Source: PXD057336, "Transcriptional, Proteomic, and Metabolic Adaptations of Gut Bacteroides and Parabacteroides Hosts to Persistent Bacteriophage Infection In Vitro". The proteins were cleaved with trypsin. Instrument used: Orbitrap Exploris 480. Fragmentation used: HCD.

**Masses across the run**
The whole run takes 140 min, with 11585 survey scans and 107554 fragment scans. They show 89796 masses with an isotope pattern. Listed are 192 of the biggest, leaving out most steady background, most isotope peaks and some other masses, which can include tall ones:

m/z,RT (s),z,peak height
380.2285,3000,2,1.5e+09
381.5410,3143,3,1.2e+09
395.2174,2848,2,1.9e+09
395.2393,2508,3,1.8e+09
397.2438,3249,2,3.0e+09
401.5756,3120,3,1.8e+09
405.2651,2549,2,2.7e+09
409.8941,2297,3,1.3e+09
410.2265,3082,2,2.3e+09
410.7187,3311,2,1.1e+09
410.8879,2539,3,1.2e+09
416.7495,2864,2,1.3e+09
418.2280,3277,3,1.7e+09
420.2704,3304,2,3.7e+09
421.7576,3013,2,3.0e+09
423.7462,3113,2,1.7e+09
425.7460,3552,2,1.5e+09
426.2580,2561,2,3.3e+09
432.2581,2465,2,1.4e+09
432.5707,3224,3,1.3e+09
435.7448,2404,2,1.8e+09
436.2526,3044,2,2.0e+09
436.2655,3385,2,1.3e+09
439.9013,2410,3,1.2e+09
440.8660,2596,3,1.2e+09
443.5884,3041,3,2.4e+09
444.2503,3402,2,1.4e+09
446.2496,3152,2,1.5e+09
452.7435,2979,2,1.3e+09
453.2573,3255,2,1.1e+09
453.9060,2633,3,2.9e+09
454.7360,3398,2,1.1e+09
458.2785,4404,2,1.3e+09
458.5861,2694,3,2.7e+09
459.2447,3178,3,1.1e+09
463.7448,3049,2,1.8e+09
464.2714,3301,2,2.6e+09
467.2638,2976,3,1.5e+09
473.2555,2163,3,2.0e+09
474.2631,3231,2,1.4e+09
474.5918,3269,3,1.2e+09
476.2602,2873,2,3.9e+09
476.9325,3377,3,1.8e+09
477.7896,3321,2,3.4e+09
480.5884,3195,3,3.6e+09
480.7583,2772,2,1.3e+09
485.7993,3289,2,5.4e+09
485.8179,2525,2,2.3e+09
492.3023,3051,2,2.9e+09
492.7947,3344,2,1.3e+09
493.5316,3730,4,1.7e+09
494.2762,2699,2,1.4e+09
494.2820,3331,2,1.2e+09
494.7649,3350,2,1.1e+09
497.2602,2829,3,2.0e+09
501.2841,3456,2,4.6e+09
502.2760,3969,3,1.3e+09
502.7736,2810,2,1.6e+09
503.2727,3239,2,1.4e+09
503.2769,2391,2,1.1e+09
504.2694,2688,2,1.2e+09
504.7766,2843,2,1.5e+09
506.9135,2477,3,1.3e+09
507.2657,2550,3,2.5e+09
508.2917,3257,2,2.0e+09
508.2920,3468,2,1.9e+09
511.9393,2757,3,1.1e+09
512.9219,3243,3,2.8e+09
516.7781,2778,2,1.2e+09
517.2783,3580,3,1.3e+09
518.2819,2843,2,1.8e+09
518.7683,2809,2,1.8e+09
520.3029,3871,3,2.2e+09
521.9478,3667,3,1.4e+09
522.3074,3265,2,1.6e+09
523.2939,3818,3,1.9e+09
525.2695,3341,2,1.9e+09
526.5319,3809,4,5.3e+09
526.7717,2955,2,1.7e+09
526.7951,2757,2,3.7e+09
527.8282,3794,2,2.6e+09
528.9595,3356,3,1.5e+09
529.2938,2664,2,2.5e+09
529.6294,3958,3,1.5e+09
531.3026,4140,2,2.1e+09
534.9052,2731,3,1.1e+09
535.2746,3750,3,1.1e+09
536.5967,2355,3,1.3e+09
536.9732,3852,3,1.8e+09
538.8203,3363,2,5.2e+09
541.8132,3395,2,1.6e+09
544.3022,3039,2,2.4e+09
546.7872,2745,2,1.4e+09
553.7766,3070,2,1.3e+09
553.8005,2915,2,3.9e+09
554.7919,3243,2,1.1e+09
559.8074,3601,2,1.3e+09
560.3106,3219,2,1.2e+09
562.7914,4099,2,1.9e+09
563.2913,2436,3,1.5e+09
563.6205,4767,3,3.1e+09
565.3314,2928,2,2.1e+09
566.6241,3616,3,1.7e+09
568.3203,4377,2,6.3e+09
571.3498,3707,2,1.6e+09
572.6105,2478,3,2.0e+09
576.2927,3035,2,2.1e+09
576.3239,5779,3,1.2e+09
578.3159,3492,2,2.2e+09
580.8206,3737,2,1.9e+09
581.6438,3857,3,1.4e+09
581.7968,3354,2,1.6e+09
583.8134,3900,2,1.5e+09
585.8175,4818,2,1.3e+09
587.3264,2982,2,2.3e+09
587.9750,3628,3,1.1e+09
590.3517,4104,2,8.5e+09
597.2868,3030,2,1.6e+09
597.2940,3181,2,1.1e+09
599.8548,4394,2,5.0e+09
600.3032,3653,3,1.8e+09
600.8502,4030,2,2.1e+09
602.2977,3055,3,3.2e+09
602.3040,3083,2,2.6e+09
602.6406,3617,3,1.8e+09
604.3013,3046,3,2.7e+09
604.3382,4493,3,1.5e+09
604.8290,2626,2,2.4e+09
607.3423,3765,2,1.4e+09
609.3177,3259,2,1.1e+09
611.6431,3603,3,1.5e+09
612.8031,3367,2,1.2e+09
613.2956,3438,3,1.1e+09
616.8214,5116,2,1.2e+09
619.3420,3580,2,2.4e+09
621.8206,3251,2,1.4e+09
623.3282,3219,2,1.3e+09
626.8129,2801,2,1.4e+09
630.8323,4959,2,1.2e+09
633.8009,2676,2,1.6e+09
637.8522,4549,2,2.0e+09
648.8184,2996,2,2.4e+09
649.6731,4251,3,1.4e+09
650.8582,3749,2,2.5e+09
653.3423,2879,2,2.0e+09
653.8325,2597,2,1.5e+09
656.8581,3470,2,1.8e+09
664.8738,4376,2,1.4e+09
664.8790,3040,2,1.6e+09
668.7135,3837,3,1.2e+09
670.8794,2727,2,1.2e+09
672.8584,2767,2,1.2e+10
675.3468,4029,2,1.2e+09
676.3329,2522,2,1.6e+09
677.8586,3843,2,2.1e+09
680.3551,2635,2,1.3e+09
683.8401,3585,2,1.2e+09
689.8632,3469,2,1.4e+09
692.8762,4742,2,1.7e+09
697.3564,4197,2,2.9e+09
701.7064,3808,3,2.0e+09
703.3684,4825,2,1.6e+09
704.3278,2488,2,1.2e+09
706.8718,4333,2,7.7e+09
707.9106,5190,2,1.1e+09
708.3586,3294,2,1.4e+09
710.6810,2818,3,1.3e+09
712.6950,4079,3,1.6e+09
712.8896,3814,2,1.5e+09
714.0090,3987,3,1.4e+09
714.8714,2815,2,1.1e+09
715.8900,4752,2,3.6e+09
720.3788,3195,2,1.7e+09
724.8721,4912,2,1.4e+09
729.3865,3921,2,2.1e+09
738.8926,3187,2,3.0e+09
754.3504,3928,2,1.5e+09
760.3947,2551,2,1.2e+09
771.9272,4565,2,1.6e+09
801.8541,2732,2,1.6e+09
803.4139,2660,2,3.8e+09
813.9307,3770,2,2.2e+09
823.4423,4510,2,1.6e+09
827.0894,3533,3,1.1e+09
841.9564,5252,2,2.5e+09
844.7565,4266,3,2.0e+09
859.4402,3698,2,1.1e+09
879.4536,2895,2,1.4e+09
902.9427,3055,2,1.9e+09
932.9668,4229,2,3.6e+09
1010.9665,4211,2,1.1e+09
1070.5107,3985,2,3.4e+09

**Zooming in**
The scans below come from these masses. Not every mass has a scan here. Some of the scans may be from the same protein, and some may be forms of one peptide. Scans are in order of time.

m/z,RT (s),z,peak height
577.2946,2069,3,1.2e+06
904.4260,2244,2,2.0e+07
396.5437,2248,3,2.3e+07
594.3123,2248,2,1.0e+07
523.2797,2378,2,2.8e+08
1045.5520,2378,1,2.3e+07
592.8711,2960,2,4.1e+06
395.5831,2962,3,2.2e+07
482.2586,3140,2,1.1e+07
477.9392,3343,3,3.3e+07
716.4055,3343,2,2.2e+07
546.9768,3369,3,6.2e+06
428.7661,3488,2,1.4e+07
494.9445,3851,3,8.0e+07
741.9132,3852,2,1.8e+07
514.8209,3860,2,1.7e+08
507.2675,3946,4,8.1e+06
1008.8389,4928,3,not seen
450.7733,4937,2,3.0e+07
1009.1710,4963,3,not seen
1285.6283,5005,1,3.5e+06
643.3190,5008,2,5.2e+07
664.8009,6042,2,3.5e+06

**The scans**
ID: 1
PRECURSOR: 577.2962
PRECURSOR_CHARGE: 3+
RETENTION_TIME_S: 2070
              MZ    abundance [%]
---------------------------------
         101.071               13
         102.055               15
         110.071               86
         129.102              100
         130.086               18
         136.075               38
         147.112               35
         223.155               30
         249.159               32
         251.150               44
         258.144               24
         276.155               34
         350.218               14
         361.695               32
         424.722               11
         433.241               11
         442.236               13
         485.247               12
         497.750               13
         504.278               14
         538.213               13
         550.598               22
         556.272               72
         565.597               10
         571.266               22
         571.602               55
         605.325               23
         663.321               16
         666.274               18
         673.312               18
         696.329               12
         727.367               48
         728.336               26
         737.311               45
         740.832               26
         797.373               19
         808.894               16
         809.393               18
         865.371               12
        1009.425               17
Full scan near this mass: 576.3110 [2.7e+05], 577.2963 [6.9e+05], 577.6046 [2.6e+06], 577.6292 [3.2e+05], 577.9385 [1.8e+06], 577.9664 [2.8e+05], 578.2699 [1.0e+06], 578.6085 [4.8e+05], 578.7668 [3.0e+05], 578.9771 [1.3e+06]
Top candidate: LYKEAKDNYTAAQSK [99%]
From: LPS O-antigen length regulator (BILFYP9_00790, A0A6N2RSP3, Bacteroides intestinalis)
Fragment assignments: 101.07 (imm. Q) | 102.06 (imm. E) | 129.10 (y1-H2O) | 130.09 (y1-NH3) | 136.08 (imm. Y) | 147.11 (y1) | 249.16 (a2) | 424.72 (b7++) | 433.24 (y4) | 485.25 (y13+++) | 504.28 (y5) | 605.33 (b5) | 663.32 (y12++) | 727.37 (y13++) | 808.89 (y14++) | 809.39 (y14++ iso1)
Apparently also in the isolation window: HLVKEDGSQAQM(+15.99)DEK, charge 3, m/z 577.60; its peaks: 251.15 (b2) | 276.16 (y2) | 350.22 (b3) | 538.21 (y4) | 666.27 (y5) | 737.31 (y6) | 865.37 (y7) | 1009.43 (y9)

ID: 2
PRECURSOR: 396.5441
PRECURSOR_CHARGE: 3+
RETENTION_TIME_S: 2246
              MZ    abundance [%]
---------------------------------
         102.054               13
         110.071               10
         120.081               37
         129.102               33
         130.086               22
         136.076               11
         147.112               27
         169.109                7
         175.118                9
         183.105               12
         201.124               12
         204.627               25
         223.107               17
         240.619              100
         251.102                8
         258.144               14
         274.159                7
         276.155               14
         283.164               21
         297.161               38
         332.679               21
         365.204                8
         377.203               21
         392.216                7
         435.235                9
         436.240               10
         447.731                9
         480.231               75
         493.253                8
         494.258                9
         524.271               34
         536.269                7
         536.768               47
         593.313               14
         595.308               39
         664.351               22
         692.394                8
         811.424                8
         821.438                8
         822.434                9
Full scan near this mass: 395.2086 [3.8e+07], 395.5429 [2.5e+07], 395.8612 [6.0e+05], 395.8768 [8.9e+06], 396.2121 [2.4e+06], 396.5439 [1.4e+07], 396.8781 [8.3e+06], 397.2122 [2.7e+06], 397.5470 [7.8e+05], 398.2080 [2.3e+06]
Top candidate: ARHDLAFTEK [99%]
From: LPS O-antigen length regulator (BILFYP9_00790, A0A6N2RSP3, Bacteroides intestinalis)
Fragment assignments: 102.05 (imm. E) | 110.07 (imm. H) | 120.08 (imm. F) | 129.10 (y1-H2O) | 130.09 (y1-NH3) | 147.11 (y1) | 183.11 (b3++) | 240.62 (b4++) | 258.14 (y2-H2O) | 276.16 (y2) | 297.16 (b5++) | 332.68 (b6++) | 365.20 (b3) | 377.20 (y3) | 447.73 (b8-H2O++) | 480.23 (b4) | 524.27 (y4) | 593.31 (b5) | 595.31 (y5) | 664.35 (b6) | 811.42 (b7)

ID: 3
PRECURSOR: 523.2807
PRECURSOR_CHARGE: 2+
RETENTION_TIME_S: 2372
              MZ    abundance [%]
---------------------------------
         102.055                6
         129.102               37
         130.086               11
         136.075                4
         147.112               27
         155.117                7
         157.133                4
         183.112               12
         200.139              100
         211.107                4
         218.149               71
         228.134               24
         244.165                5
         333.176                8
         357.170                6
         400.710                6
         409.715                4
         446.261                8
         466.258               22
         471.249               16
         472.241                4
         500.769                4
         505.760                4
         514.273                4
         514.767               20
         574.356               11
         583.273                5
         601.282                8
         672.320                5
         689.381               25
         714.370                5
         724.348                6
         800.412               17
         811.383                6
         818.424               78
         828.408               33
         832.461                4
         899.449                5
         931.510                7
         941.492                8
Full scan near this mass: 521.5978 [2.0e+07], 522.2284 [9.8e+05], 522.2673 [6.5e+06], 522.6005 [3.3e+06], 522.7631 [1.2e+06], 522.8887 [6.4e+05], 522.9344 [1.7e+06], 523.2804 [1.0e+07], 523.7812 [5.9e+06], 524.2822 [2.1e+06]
Top candidate: NLEDKLDAK [99%]
From: Phenylalanine--tRNA ligase beta subunit (pheT, A0A6N2S8Z9, Bacteroides intestinalis)
Fragment assignments: 102.06 (imm. E) | 129.10 (y1-H2O) | 130.09 (y1-NH3) | 147.11 (y1) | 200.14 (a2) | 211.11 (b2-NH3) | 218.15 (y2) | 228.13 (b2) | 333.18 (y3) | 400.71 (y7-H2O++) | 409.72 (y7++) | 446.26 (y4) | 466.26 (y8++) | 472.24 (internal DKLD) | 514.27 (precursor-H2O++) | 514.77 (precursor-NH3++) | 574.36 (y5) | 583.27 (b5-NH3) | 689.38 (y6) | 800.41 (y7-H2O) | 811.38 (b7-NH3) | 818.42 (y7) | 828.41 (b7) | 899.45 (b8) | 931.51 (y8)

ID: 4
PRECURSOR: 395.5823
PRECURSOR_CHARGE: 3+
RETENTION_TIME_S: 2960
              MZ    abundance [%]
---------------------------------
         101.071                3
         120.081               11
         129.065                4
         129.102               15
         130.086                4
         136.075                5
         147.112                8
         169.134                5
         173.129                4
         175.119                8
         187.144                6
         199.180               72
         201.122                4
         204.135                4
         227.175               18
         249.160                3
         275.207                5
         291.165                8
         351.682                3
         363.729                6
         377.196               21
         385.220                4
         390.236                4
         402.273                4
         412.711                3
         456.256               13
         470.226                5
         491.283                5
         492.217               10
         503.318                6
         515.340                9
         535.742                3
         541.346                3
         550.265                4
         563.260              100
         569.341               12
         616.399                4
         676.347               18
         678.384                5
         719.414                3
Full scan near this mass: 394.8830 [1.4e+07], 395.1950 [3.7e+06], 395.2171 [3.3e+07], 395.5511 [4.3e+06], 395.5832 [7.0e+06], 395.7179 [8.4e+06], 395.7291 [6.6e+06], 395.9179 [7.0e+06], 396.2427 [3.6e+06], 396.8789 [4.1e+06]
Top candidate: RDLALLIDKK [90%]
From: Phenylalanine--tRNA ligase beta subunit (pheT, A0A6N2S8Z9, Bacteroides intestinalis)
Fragment assignments: 129.10 (y1-H2O) | 130.09 (y1-NH3) | 147.11 (y1) | 275.21 (y2) | 385.22 (b3) | 390.24 (y3) | 456.26 (b4) | 503.32 (y4) | 541.35 (a5) | 569.34 (b5) | 616.40 (y5)

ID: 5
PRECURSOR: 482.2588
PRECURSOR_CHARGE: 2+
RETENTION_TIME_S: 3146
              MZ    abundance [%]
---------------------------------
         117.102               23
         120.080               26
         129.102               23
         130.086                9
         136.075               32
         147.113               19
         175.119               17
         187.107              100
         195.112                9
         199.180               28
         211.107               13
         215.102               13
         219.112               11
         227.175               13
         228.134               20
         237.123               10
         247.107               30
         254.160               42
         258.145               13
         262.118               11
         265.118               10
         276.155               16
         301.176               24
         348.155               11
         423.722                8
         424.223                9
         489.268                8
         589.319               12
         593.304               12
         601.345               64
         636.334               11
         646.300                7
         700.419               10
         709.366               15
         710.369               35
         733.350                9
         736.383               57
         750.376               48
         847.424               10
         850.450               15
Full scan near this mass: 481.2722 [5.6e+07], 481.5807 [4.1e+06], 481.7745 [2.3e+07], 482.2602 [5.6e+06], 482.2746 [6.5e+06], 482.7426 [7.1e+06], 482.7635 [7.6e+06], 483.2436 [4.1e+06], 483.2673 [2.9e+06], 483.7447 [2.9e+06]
Top candidate: VQFAEIEK [99%]
From: Phenylalanine--tRNA ligase beta subunit (pheT, A0A6N2S8Z9, Bacteroides intestinalis)
Fragment assignments: 120.08 (imm. F) | 129.10 (y1-H2O) | 130.09 (y1-NH3) | 147.11 (y1) | 211.11 (b2-NH3) | 228.13 (b2) | 258.15 (y2-H2O) | 276.16 (y2) | 348.16 (internal FAE) | 423.72 (y7-H2O++) | 589.32 (y5) | 736.38 (y6) | 847.42 (y7-NH3)

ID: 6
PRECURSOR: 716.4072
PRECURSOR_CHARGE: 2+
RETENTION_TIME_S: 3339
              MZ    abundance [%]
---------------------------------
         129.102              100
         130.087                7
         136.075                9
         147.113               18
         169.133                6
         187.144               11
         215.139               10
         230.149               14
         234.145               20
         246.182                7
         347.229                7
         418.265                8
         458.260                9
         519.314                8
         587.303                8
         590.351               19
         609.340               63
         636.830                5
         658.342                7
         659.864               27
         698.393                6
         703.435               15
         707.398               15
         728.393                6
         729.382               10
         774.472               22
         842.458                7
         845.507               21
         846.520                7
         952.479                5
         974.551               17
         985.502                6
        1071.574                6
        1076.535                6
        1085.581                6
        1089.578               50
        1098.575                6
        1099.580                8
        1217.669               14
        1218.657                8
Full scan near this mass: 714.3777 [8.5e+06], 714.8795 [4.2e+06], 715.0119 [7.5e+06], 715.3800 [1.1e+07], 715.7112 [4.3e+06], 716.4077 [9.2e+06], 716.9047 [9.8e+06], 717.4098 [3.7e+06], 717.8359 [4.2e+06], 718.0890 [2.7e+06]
Top candidate: LTKDEAAIATALSK [99%]
From: LPS O-antigen length regulator (BILFYP9_00790, A0A6N2RSP3, Bacteroides intestinalis)
Fragment assignments: 129.10 (y1-H2O) | 130.09 (y1-NH3) | 147.11 (y1) | 187.14 (a2) | 215.14 (b2) | 230.15 (internal TK) | 234.15 (y2) | 347.23 (y3) | 418.27 (y4) | 458.26 (b4) | 519.31 (y5) | 587.30 (b5) | 590.35 (y6) | 609.34 (y12++) | 658.34 (b6) | 659.86 (y13++) | 703.44 (y7) | 707.40 (precursor-H2O++) | 729.38 (b7) | 774.47 (y8) | 842.46 (b8) | 845.51 (y9) | 974.55 (y10) | 1071.57 (y11-H2O) | 1085.58 (b11) | 1089.58 (y11) | 1217.67 (y12)

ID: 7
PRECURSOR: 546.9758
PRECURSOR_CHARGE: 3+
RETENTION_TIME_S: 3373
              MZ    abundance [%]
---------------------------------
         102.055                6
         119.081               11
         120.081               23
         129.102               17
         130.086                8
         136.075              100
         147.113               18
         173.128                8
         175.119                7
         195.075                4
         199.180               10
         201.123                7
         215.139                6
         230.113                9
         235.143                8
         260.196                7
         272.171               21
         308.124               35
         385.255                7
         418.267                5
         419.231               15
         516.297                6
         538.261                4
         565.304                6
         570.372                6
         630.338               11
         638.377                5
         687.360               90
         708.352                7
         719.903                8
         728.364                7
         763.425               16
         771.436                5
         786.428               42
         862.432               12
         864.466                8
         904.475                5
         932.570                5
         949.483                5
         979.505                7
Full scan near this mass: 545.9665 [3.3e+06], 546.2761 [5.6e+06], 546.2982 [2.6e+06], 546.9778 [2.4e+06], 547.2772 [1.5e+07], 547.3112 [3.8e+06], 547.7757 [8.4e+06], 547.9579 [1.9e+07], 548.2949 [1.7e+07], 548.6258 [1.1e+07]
Top candidate: ISYTEISKFPAVKR [90%]
From: Phenylalanine--tRNA ligase beta subunit (pheT, A0A6N2S8Z9, Bacteroides intestinalis)
Fragment assignments: 102.06 (imm. E) | 120.08 (imm. F) | 136.08 (imm. Y) | 173.13 (a2) | 175.12 (y1) | 201.12 (b2) | 385.26 (y3-NH3) | 570.37 (y5) | 638.38 (y11++) | 719.90 (y12++) | 763.43 (y13++) | 904.48 (b8-H2O) | 932.57 (y8)
Apparently also in the isolation window: SGYVGNMIPR, charge 2, m/z 547.28; its peaks: 272.17 (y2) | 308.12 (b3) | 516.30 (y4) | 630.34 (y5) | 687.36 (y6) | 786.43 (y7)

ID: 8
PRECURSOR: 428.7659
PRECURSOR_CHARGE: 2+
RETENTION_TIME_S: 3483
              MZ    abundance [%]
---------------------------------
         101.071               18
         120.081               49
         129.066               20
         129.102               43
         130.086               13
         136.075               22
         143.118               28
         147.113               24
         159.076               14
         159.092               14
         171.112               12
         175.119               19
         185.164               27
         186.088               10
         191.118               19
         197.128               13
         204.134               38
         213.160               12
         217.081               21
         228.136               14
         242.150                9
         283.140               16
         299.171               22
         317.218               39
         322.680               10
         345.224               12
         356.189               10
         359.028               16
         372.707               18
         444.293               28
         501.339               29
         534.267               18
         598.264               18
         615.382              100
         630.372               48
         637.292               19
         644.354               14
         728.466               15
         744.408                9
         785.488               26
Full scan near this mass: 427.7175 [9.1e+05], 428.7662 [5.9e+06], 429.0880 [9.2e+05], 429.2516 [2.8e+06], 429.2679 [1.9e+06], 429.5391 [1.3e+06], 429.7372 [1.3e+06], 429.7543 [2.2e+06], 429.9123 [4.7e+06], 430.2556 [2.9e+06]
Top candidate: AGINAILGK [98%]
From: Outer membrane protein beta-barrel domain-containing protein (DWX27_24305, A0AAQ0LIP4, Bacteroides intestinalis)
Fragment assignments: 101.07 (a2) | 129.07 (b2) | 129.10 (y1-H2O) | 130.09 (y1-NH3) | 147.11 (y1) | 204.13 (y2) | 242.15 (b3) | 299.17 (internal INA) | 317.22 (y3) | 356.19 (b4) | 501.34 (y5) | 615.38 (y6) | 728.47 (y7) | 785.49 (y8)

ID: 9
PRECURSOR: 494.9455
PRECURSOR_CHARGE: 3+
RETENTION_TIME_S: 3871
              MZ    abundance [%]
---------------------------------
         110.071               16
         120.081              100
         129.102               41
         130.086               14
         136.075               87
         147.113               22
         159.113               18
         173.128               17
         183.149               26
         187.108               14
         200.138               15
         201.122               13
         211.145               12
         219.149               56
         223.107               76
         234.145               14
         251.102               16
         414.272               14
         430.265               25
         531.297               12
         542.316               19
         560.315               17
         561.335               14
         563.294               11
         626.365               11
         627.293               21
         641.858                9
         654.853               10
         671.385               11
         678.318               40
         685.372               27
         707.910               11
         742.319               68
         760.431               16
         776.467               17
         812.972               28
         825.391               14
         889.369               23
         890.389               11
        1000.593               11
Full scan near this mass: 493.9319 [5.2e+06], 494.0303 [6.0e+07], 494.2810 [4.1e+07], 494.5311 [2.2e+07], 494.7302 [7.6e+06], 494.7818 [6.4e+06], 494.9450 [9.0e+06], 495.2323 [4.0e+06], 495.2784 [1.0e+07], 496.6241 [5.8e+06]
Against scan 7, the neutral mass is about 156.09 Da lighter. Recurring here: that scan's b2. Moved by the same mass, divided by the ion's charge: scan 7's y5 to 414.27 (y4 here), y8 to 776.47 (y7 here), y12++ to 641.86 (y11++ here), y13++ to 685.37 (y12++ here).
Top candidate: ISYTEISKFPAVK [99%]
From: Phenylalanine--tRNA ligase beta subunit (pheT, A0A6N2S8Z9, Bacteroides intestinalis)
Fragment assignments: 120.08 (imm. F) | 129.10 (y1-H2O) | 130.09 (y1-NH3) | 136.08 (imm. Y) | 147.11 (y1) | 159.11 (y3++) | 173.13 (a2) | 201.12 (b2) | 414.27 (y4) | 561.34 (y5) | 641.86 (y11++) | 685.37 (y12++) | 776.47 (y7) | 1000.59 (y9-H2O)

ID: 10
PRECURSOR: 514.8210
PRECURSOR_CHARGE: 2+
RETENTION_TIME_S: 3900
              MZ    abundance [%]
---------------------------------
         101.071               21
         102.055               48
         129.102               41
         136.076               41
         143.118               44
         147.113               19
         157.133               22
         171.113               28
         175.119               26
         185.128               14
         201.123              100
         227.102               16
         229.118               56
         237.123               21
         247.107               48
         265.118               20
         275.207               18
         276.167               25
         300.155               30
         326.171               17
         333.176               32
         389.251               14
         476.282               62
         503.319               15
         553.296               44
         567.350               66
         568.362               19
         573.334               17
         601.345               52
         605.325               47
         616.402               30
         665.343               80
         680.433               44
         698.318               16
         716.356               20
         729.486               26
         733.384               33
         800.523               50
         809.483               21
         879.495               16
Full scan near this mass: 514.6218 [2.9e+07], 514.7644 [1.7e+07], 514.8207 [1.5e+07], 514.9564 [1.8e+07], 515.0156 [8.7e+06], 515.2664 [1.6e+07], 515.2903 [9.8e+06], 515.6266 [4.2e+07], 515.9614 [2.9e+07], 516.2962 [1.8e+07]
Compared with scan 4, the neutral mass is about 156.10 Da lighter. Recurring here: that scan's y1, y2, y4 and y5. Moved by the same mass: that scan's b3 to 229.12 (b2 here), b4 to 300.16 (b3 here).
Top candidate: DLALLIDKK [99%]
From: Phenylalanine--tRNA ligase beta subunit (pheT, A0A6N2S8Z9, Bacteroides intestinalis)
Fragment assignments: 129.10 (y1-H2O) | 147.11 (y1) | 201.12 (a2) | 229.12 (b2) | 275.21 (y2) | 300.16 (b3) | 503.32 (y4) | 616.40 (y5) | 729.49 (y6) | 800.52 (y7)
Apparently also in the isolation window: KPIDLLEQESLTR, charge 3, m/z 514.62; its peaks: 175.12 (y1) | 276.17 (y2) | 389.25 (y3) | 476.28 (y4) | 567.35 (b5) | 605.33 (y5) | 680.43 (b6) | 733.38 (y6)

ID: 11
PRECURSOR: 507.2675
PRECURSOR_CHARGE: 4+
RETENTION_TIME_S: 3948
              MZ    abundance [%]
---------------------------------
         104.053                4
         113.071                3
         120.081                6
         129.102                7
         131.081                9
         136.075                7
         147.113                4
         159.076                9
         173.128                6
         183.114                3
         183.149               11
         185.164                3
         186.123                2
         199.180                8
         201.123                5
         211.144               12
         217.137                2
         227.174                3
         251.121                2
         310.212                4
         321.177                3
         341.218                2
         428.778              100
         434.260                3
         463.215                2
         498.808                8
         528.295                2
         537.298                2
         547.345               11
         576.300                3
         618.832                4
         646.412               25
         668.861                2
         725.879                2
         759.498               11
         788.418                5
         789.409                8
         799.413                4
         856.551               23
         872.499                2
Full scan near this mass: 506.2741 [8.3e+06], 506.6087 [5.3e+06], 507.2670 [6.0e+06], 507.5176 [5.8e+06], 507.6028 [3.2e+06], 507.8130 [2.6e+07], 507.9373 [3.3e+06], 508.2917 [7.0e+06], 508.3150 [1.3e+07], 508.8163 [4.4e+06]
Top candidate: EVSLFDVYEGKNLEAGKK [90%]
From: Phenylalanine--tRNA ligase beta subunit (pheT, A0A6N2S8Z9, Bacteroides intestinalis)
Fragment assignments: 120.08 (imm. F) | 129.10 (y1-H2O) | 136.08 (imm. Y) | 147.11 (y1) | 201.12 (a2) | 528.30 (y10-H2O++) | 537.30 (y10++) | 576.30 (b5) | 618.83 (y11++) | 725.88 (y13++) | 799.41 (y14++)
Apparently also in the isolation window: GTPLVILSSK, charge 2, m/z 507.81; its peaks: 159.08 (b2) | 321.18 (y3) | 434.26 (y4) | 547.35 (y5) | 646.41 (y6) | 759.50 (y7) | 856.55 (y8)

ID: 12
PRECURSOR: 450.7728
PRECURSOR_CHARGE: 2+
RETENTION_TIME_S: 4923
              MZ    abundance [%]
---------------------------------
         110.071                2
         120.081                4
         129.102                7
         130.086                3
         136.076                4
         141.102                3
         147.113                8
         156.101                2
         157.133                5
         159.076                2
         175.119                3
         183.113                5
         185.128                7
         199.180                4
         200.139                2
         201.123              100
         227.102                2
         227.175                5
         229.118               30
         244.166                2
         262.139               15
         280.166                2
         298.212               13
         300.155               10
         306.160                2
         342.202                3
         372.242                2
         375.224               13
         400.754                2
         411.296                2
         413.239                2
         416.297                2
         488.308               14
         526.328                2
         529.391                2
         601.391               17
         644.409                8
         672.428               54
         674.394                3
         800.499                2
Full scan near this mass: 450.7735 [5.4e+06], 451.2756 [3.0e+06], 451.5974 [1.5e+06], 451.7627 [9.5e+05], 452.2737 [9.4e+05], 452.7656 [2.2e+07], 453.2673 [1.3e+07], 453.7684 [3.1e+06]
Top candidate: DLALLLDK [50%] or DLALLIDK [50%]
These differ only by I and L, which have the same mass.
From: Phenylalanine--tRNA ligase beta subunit (pheT, A0A6N2S8Z9, Bacteroides intestinalis)
Fragment assignments, assuming the first: 129.10 (y1-H2O) | 130.09 (y1-NH3) | 147.11 (y1) | 157.13 (internal LA-CO) | 185.13 (internal LA) | 199.18 (internal LL-CO) | 201.12 (a2) | 227.18 (internal LL) | 229.12 (b2) | 262.14 (y2) | 298.21 (internal LAL) | 300.16 (b3) | 342.20 (internal LLD) | 375.22 (y3) | 411.30 (internal LALL) | 413.24 (b4) | 488.31 (y4) | 526.33 (b5) | 601.39 (y5) | 672.43 (y6)

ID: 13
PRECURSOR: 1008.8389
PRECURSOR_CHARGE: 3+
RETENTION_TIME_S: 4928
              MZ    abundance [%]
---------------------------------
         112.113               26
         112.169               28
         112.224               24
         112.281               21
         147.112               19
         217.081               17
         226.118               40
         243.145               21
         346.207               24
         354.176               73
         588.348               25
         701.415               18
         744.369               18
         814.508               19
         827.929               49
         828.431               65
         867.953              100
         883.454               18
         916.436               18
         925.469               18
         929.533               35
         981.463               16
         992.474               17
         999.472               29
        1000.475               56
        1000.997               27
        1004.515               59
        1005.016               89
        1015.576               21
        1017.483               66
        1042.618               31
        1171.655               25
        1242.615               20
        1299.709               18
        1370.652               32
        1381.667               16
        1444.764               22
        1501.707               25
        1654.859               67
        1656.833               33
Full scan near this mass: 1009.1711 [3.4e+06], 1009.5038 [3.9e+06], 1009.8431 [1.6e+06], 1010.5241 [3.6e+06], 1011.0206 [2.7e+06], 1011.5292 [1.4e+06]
Top candidate: SEENKLNTTPQQPEEQEIDLIELAQK [99%]
From: LPS O-antigen length regulator (BILFYP9_00790, A0A6N2RSP3, Bacteroides intestinalis)
Fragment assignments: 147.11 (y1) | 217.08 (b2) | 226.12 (internal PQ) | 243.15 (internal NK) | 346.21 (y3) | 354.18 (internal PQQ) | 701.42 (y6) | 814.51 (y7) | 827.93 (y14++) | 828.43 (y14++ iso1) | 883.45 (y15-NH3++) | 916.44 (b8) | 929.53 (y8) | 999.47 (b9-H2O) | 1004.52 (y17++) | 1005.02 (y17++ iso1) | 1017.48 (b9) | 1042.62 (y9) | 1171.66 (y10) | 1299.71 (y11) | 1370.65 (b12) | 1654.86 (y14)

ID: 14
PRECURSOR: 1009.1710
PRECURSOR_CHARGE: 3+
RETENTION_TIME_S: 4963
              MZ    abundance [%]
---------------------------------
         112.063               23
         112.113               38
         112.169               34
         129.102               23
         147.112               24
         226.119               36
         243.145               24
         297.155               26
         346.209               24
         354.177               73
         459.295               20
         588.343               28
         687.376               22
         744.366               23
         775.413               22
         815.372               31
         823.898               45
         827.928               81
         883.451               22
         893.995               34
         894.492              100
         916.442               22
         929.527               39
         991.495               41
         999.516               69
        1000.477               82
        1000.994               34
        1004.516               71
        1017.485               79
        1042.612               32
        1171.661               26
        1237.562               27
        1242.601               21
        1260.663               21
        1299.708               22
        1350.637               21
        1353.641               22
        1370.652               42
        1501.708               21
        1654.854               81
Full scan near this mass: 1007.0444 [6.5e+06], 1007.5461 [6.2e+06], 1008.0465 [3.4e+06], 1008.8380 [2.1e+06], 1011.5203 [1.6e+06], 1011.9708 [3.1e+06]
Top candidate: SEENKLNTTPQQPEEQEIDLIELAQK via the M+1 peak [90%]
From: LPS O-antigen length regulator (BILFYP9_00790, A0A6N2RSP3, Bacteroides intestinalis)
Fragment assignments: 129.10 (y1-H2O) | 147.11 (y1) | 226.12 (internal PQ) | 243.15 (internal NK) | 346.21 (y3) | 354.18 (internal PQQ) | 459.30 (y4) | 588.34 (y5) | 827.93 (y14++) | 883.45 (y15-NH3++) | 916.44 (b8) | 929.53 (y8) | 1000.48 (b9-NH3) | 1004.52 (y17++) | 1017.49 (b9) | 1042.61 (y9) | 1171.66 (y10) | 1242.60 (b11) | 1299.71 (y11) | 1353.64 (b12-NH3) | 1370.65 (b12) | 1654.85 (y14)

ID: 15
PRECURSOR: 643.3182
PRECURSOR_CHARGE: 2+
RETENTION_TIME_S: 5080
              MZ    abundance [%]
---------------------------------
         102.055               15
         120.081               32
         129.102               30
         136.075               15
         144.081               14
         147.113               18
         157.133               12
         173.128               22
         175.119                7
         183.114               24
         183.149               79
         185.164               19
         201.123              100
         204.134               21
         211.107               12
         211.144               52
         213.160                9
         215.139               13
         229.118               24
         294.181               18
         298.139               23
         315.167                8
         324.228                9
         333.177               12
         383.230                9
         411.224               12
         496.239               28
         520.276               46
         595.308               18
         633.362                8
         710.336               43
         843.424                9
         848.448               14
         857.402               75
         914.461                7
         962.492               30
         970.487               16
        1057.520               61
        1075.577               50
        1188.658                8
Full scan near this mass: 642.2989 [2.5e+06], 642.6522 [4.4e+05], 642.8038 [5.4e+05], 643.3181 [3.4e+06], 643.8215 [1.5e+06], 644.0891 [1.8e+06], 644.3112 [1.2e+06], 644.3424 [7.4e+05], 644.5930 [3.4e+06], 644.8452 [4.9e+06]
Top candidate: EVSLFDVYEGK [99%]
From: Phenylalanine--tRNA ligase beta subunit (pheT, A0A6N2S8Z9, Bacteroides intestinalis)
Fragment assignments: 102.06 (a1) | 120.08 (imm. F) | 129.10 (y1-H2O) | 136.08 (imm. Y) | 147.11 (y1) | 201.12 (a2) | 204.13 (y2) | 211.11 (b2-H2O) | 229.12 (b2) | 298.14 (b3-H2O) | 315.17 (y3-H2O) | 333.18 (y3) | 411.22 (b4-H2O) | 496.24 (y4) | 595.31 (y5) | 710.34 (y6) | 857.40 (y7) | 970.49 (y8) | 1057.52 (y9)

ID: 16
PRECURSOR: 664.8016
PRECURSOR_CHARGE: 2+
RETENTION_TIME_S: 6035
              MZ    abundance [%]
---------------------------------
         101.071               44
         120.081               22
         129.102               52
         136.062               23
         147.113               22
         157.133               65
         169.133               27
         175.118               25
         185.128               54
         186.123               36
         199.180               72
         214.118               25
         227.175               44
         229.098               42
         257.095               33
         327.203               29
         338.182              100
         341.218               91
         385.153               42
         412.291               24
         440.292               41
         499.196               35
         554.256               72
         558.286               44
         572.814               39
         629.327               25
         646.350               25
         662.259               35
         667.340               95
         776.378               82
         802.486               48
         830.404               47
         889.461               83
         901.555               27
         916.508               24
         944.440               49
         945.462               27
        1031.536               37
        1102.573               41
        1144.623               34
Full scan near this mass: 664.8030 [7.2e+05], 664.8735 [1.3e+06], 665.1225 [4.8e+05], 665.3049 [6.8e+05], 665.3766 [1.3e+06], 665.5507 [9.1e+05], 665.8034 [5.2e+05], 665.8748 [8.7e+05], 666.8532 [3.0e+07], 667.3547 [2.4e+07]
Top candidate: C(+39.99)LQNYITDYR [75%]
From: LPS O-antigen length regulator (BILFYP9_00790, A0A6N2RSP3, Bacteroides intestinalis), if the peptide is right
Fragment assignments: 101.07 (imm. Q) | 175.12 (y1) | 229.10 (a2) | 257.10 (b2) | 338.18 (y2) | 385.15 (b3) | 499.20 (b4) | 554.26 (y4) | 662.26 (b5) | 667.34 (y5) | 830.40 (y6) | 944.44 (y7)

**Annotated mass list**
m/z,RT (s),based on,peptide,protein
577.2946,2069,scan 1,LYKEAKDNYTAAQSK,LPS O-antigen length regulator (A0A6N2RSP3)
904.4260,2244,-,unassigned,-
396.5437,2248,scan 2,ARHDLAFTEK,LPS O-antigen length regulator (A0A6N2RSP3)
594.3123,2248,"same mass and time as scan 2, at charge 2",ARHDLAFTEK,LPS O-antigen length regulator (A0A6N2RSP3)
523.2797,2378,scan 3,NLEDKLDAK,pheT
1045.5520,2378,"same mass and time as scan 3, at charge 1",NLEDKLDAK,pheT
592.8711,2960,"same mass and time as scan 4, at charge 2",RDLALLIDKK,pheT
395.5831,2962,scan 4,RDLALLIDKK,pheT
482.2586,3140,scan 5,VQFAEIEK,pheT
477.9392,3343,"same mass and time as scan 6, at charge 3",LTKDEAAIATALSK,LPS O-antigen length regulator (A0A6N2RSP3)
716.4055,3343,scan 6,LTKDEAAIATALSK,LPS O-antigen length regulator (A0A6N2RSP3)
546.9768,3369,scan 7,ISYTEISKFPAVKR,pheT
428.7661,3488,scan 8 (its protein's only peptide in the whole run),AGINAILGK,Outer membrane protein beta-barrel domain-containing protein (A0AAQ0LIP4) (rests on one peptide)
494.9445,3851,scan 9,ISYTEISKFPAVK,pheT
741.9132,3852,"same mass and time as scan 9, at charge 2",ISYTEISKFPAVK,pheT
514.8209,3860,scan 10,DLALLIDKK,pheT
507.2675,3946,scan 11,EVSLFDVYEGKNLEAGKK,pheT
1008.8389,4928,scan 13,SEENKLNTTPQQPEEQEIDLIELAQK,LPS O-antigen length regulator (A0A6N2RSP3)
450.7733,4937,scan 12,DLALLLDK (I or L uncertain),pheT
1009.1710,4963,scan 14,SEENKLNTTPQQPEEQEIDLIELAQK via the M+1 peak,LPS O-antigen length regulator (A0A6N2RSP3)
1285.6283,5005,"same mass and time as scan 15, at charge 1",EVSLFDVYEGK,pheT
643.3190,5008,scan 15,EVSLFDVYEGK,pheT
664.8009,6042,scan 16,C(+39.99)LQNYITDYR (uncertain),"LPS O-antigen length regulator (A0A6N2RSP3), if the peptide is right"

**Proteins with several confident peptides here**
- Scans 1, 2, 6, 13 and 14: 4 peptides of LPS O-antigen length regulator (BILFYP9_00790, A0A6N2RSP3, Bacteroides intestinalis). These scans cover residues 2-27, 179-192 and 240-264 of its 371 residues. Scan 16 may belong here too.
- Scans 3, 4, 5, 7, 9, 10, 11, 12 and 15: 9 peptides of Phenylalanine--tRNA ligase beta subunit (pheT, A0A6N2S8Z9, Bacteroides intestinalis). These scans cover residues 721-751, 763-780 and 810-818 of its 820 residues.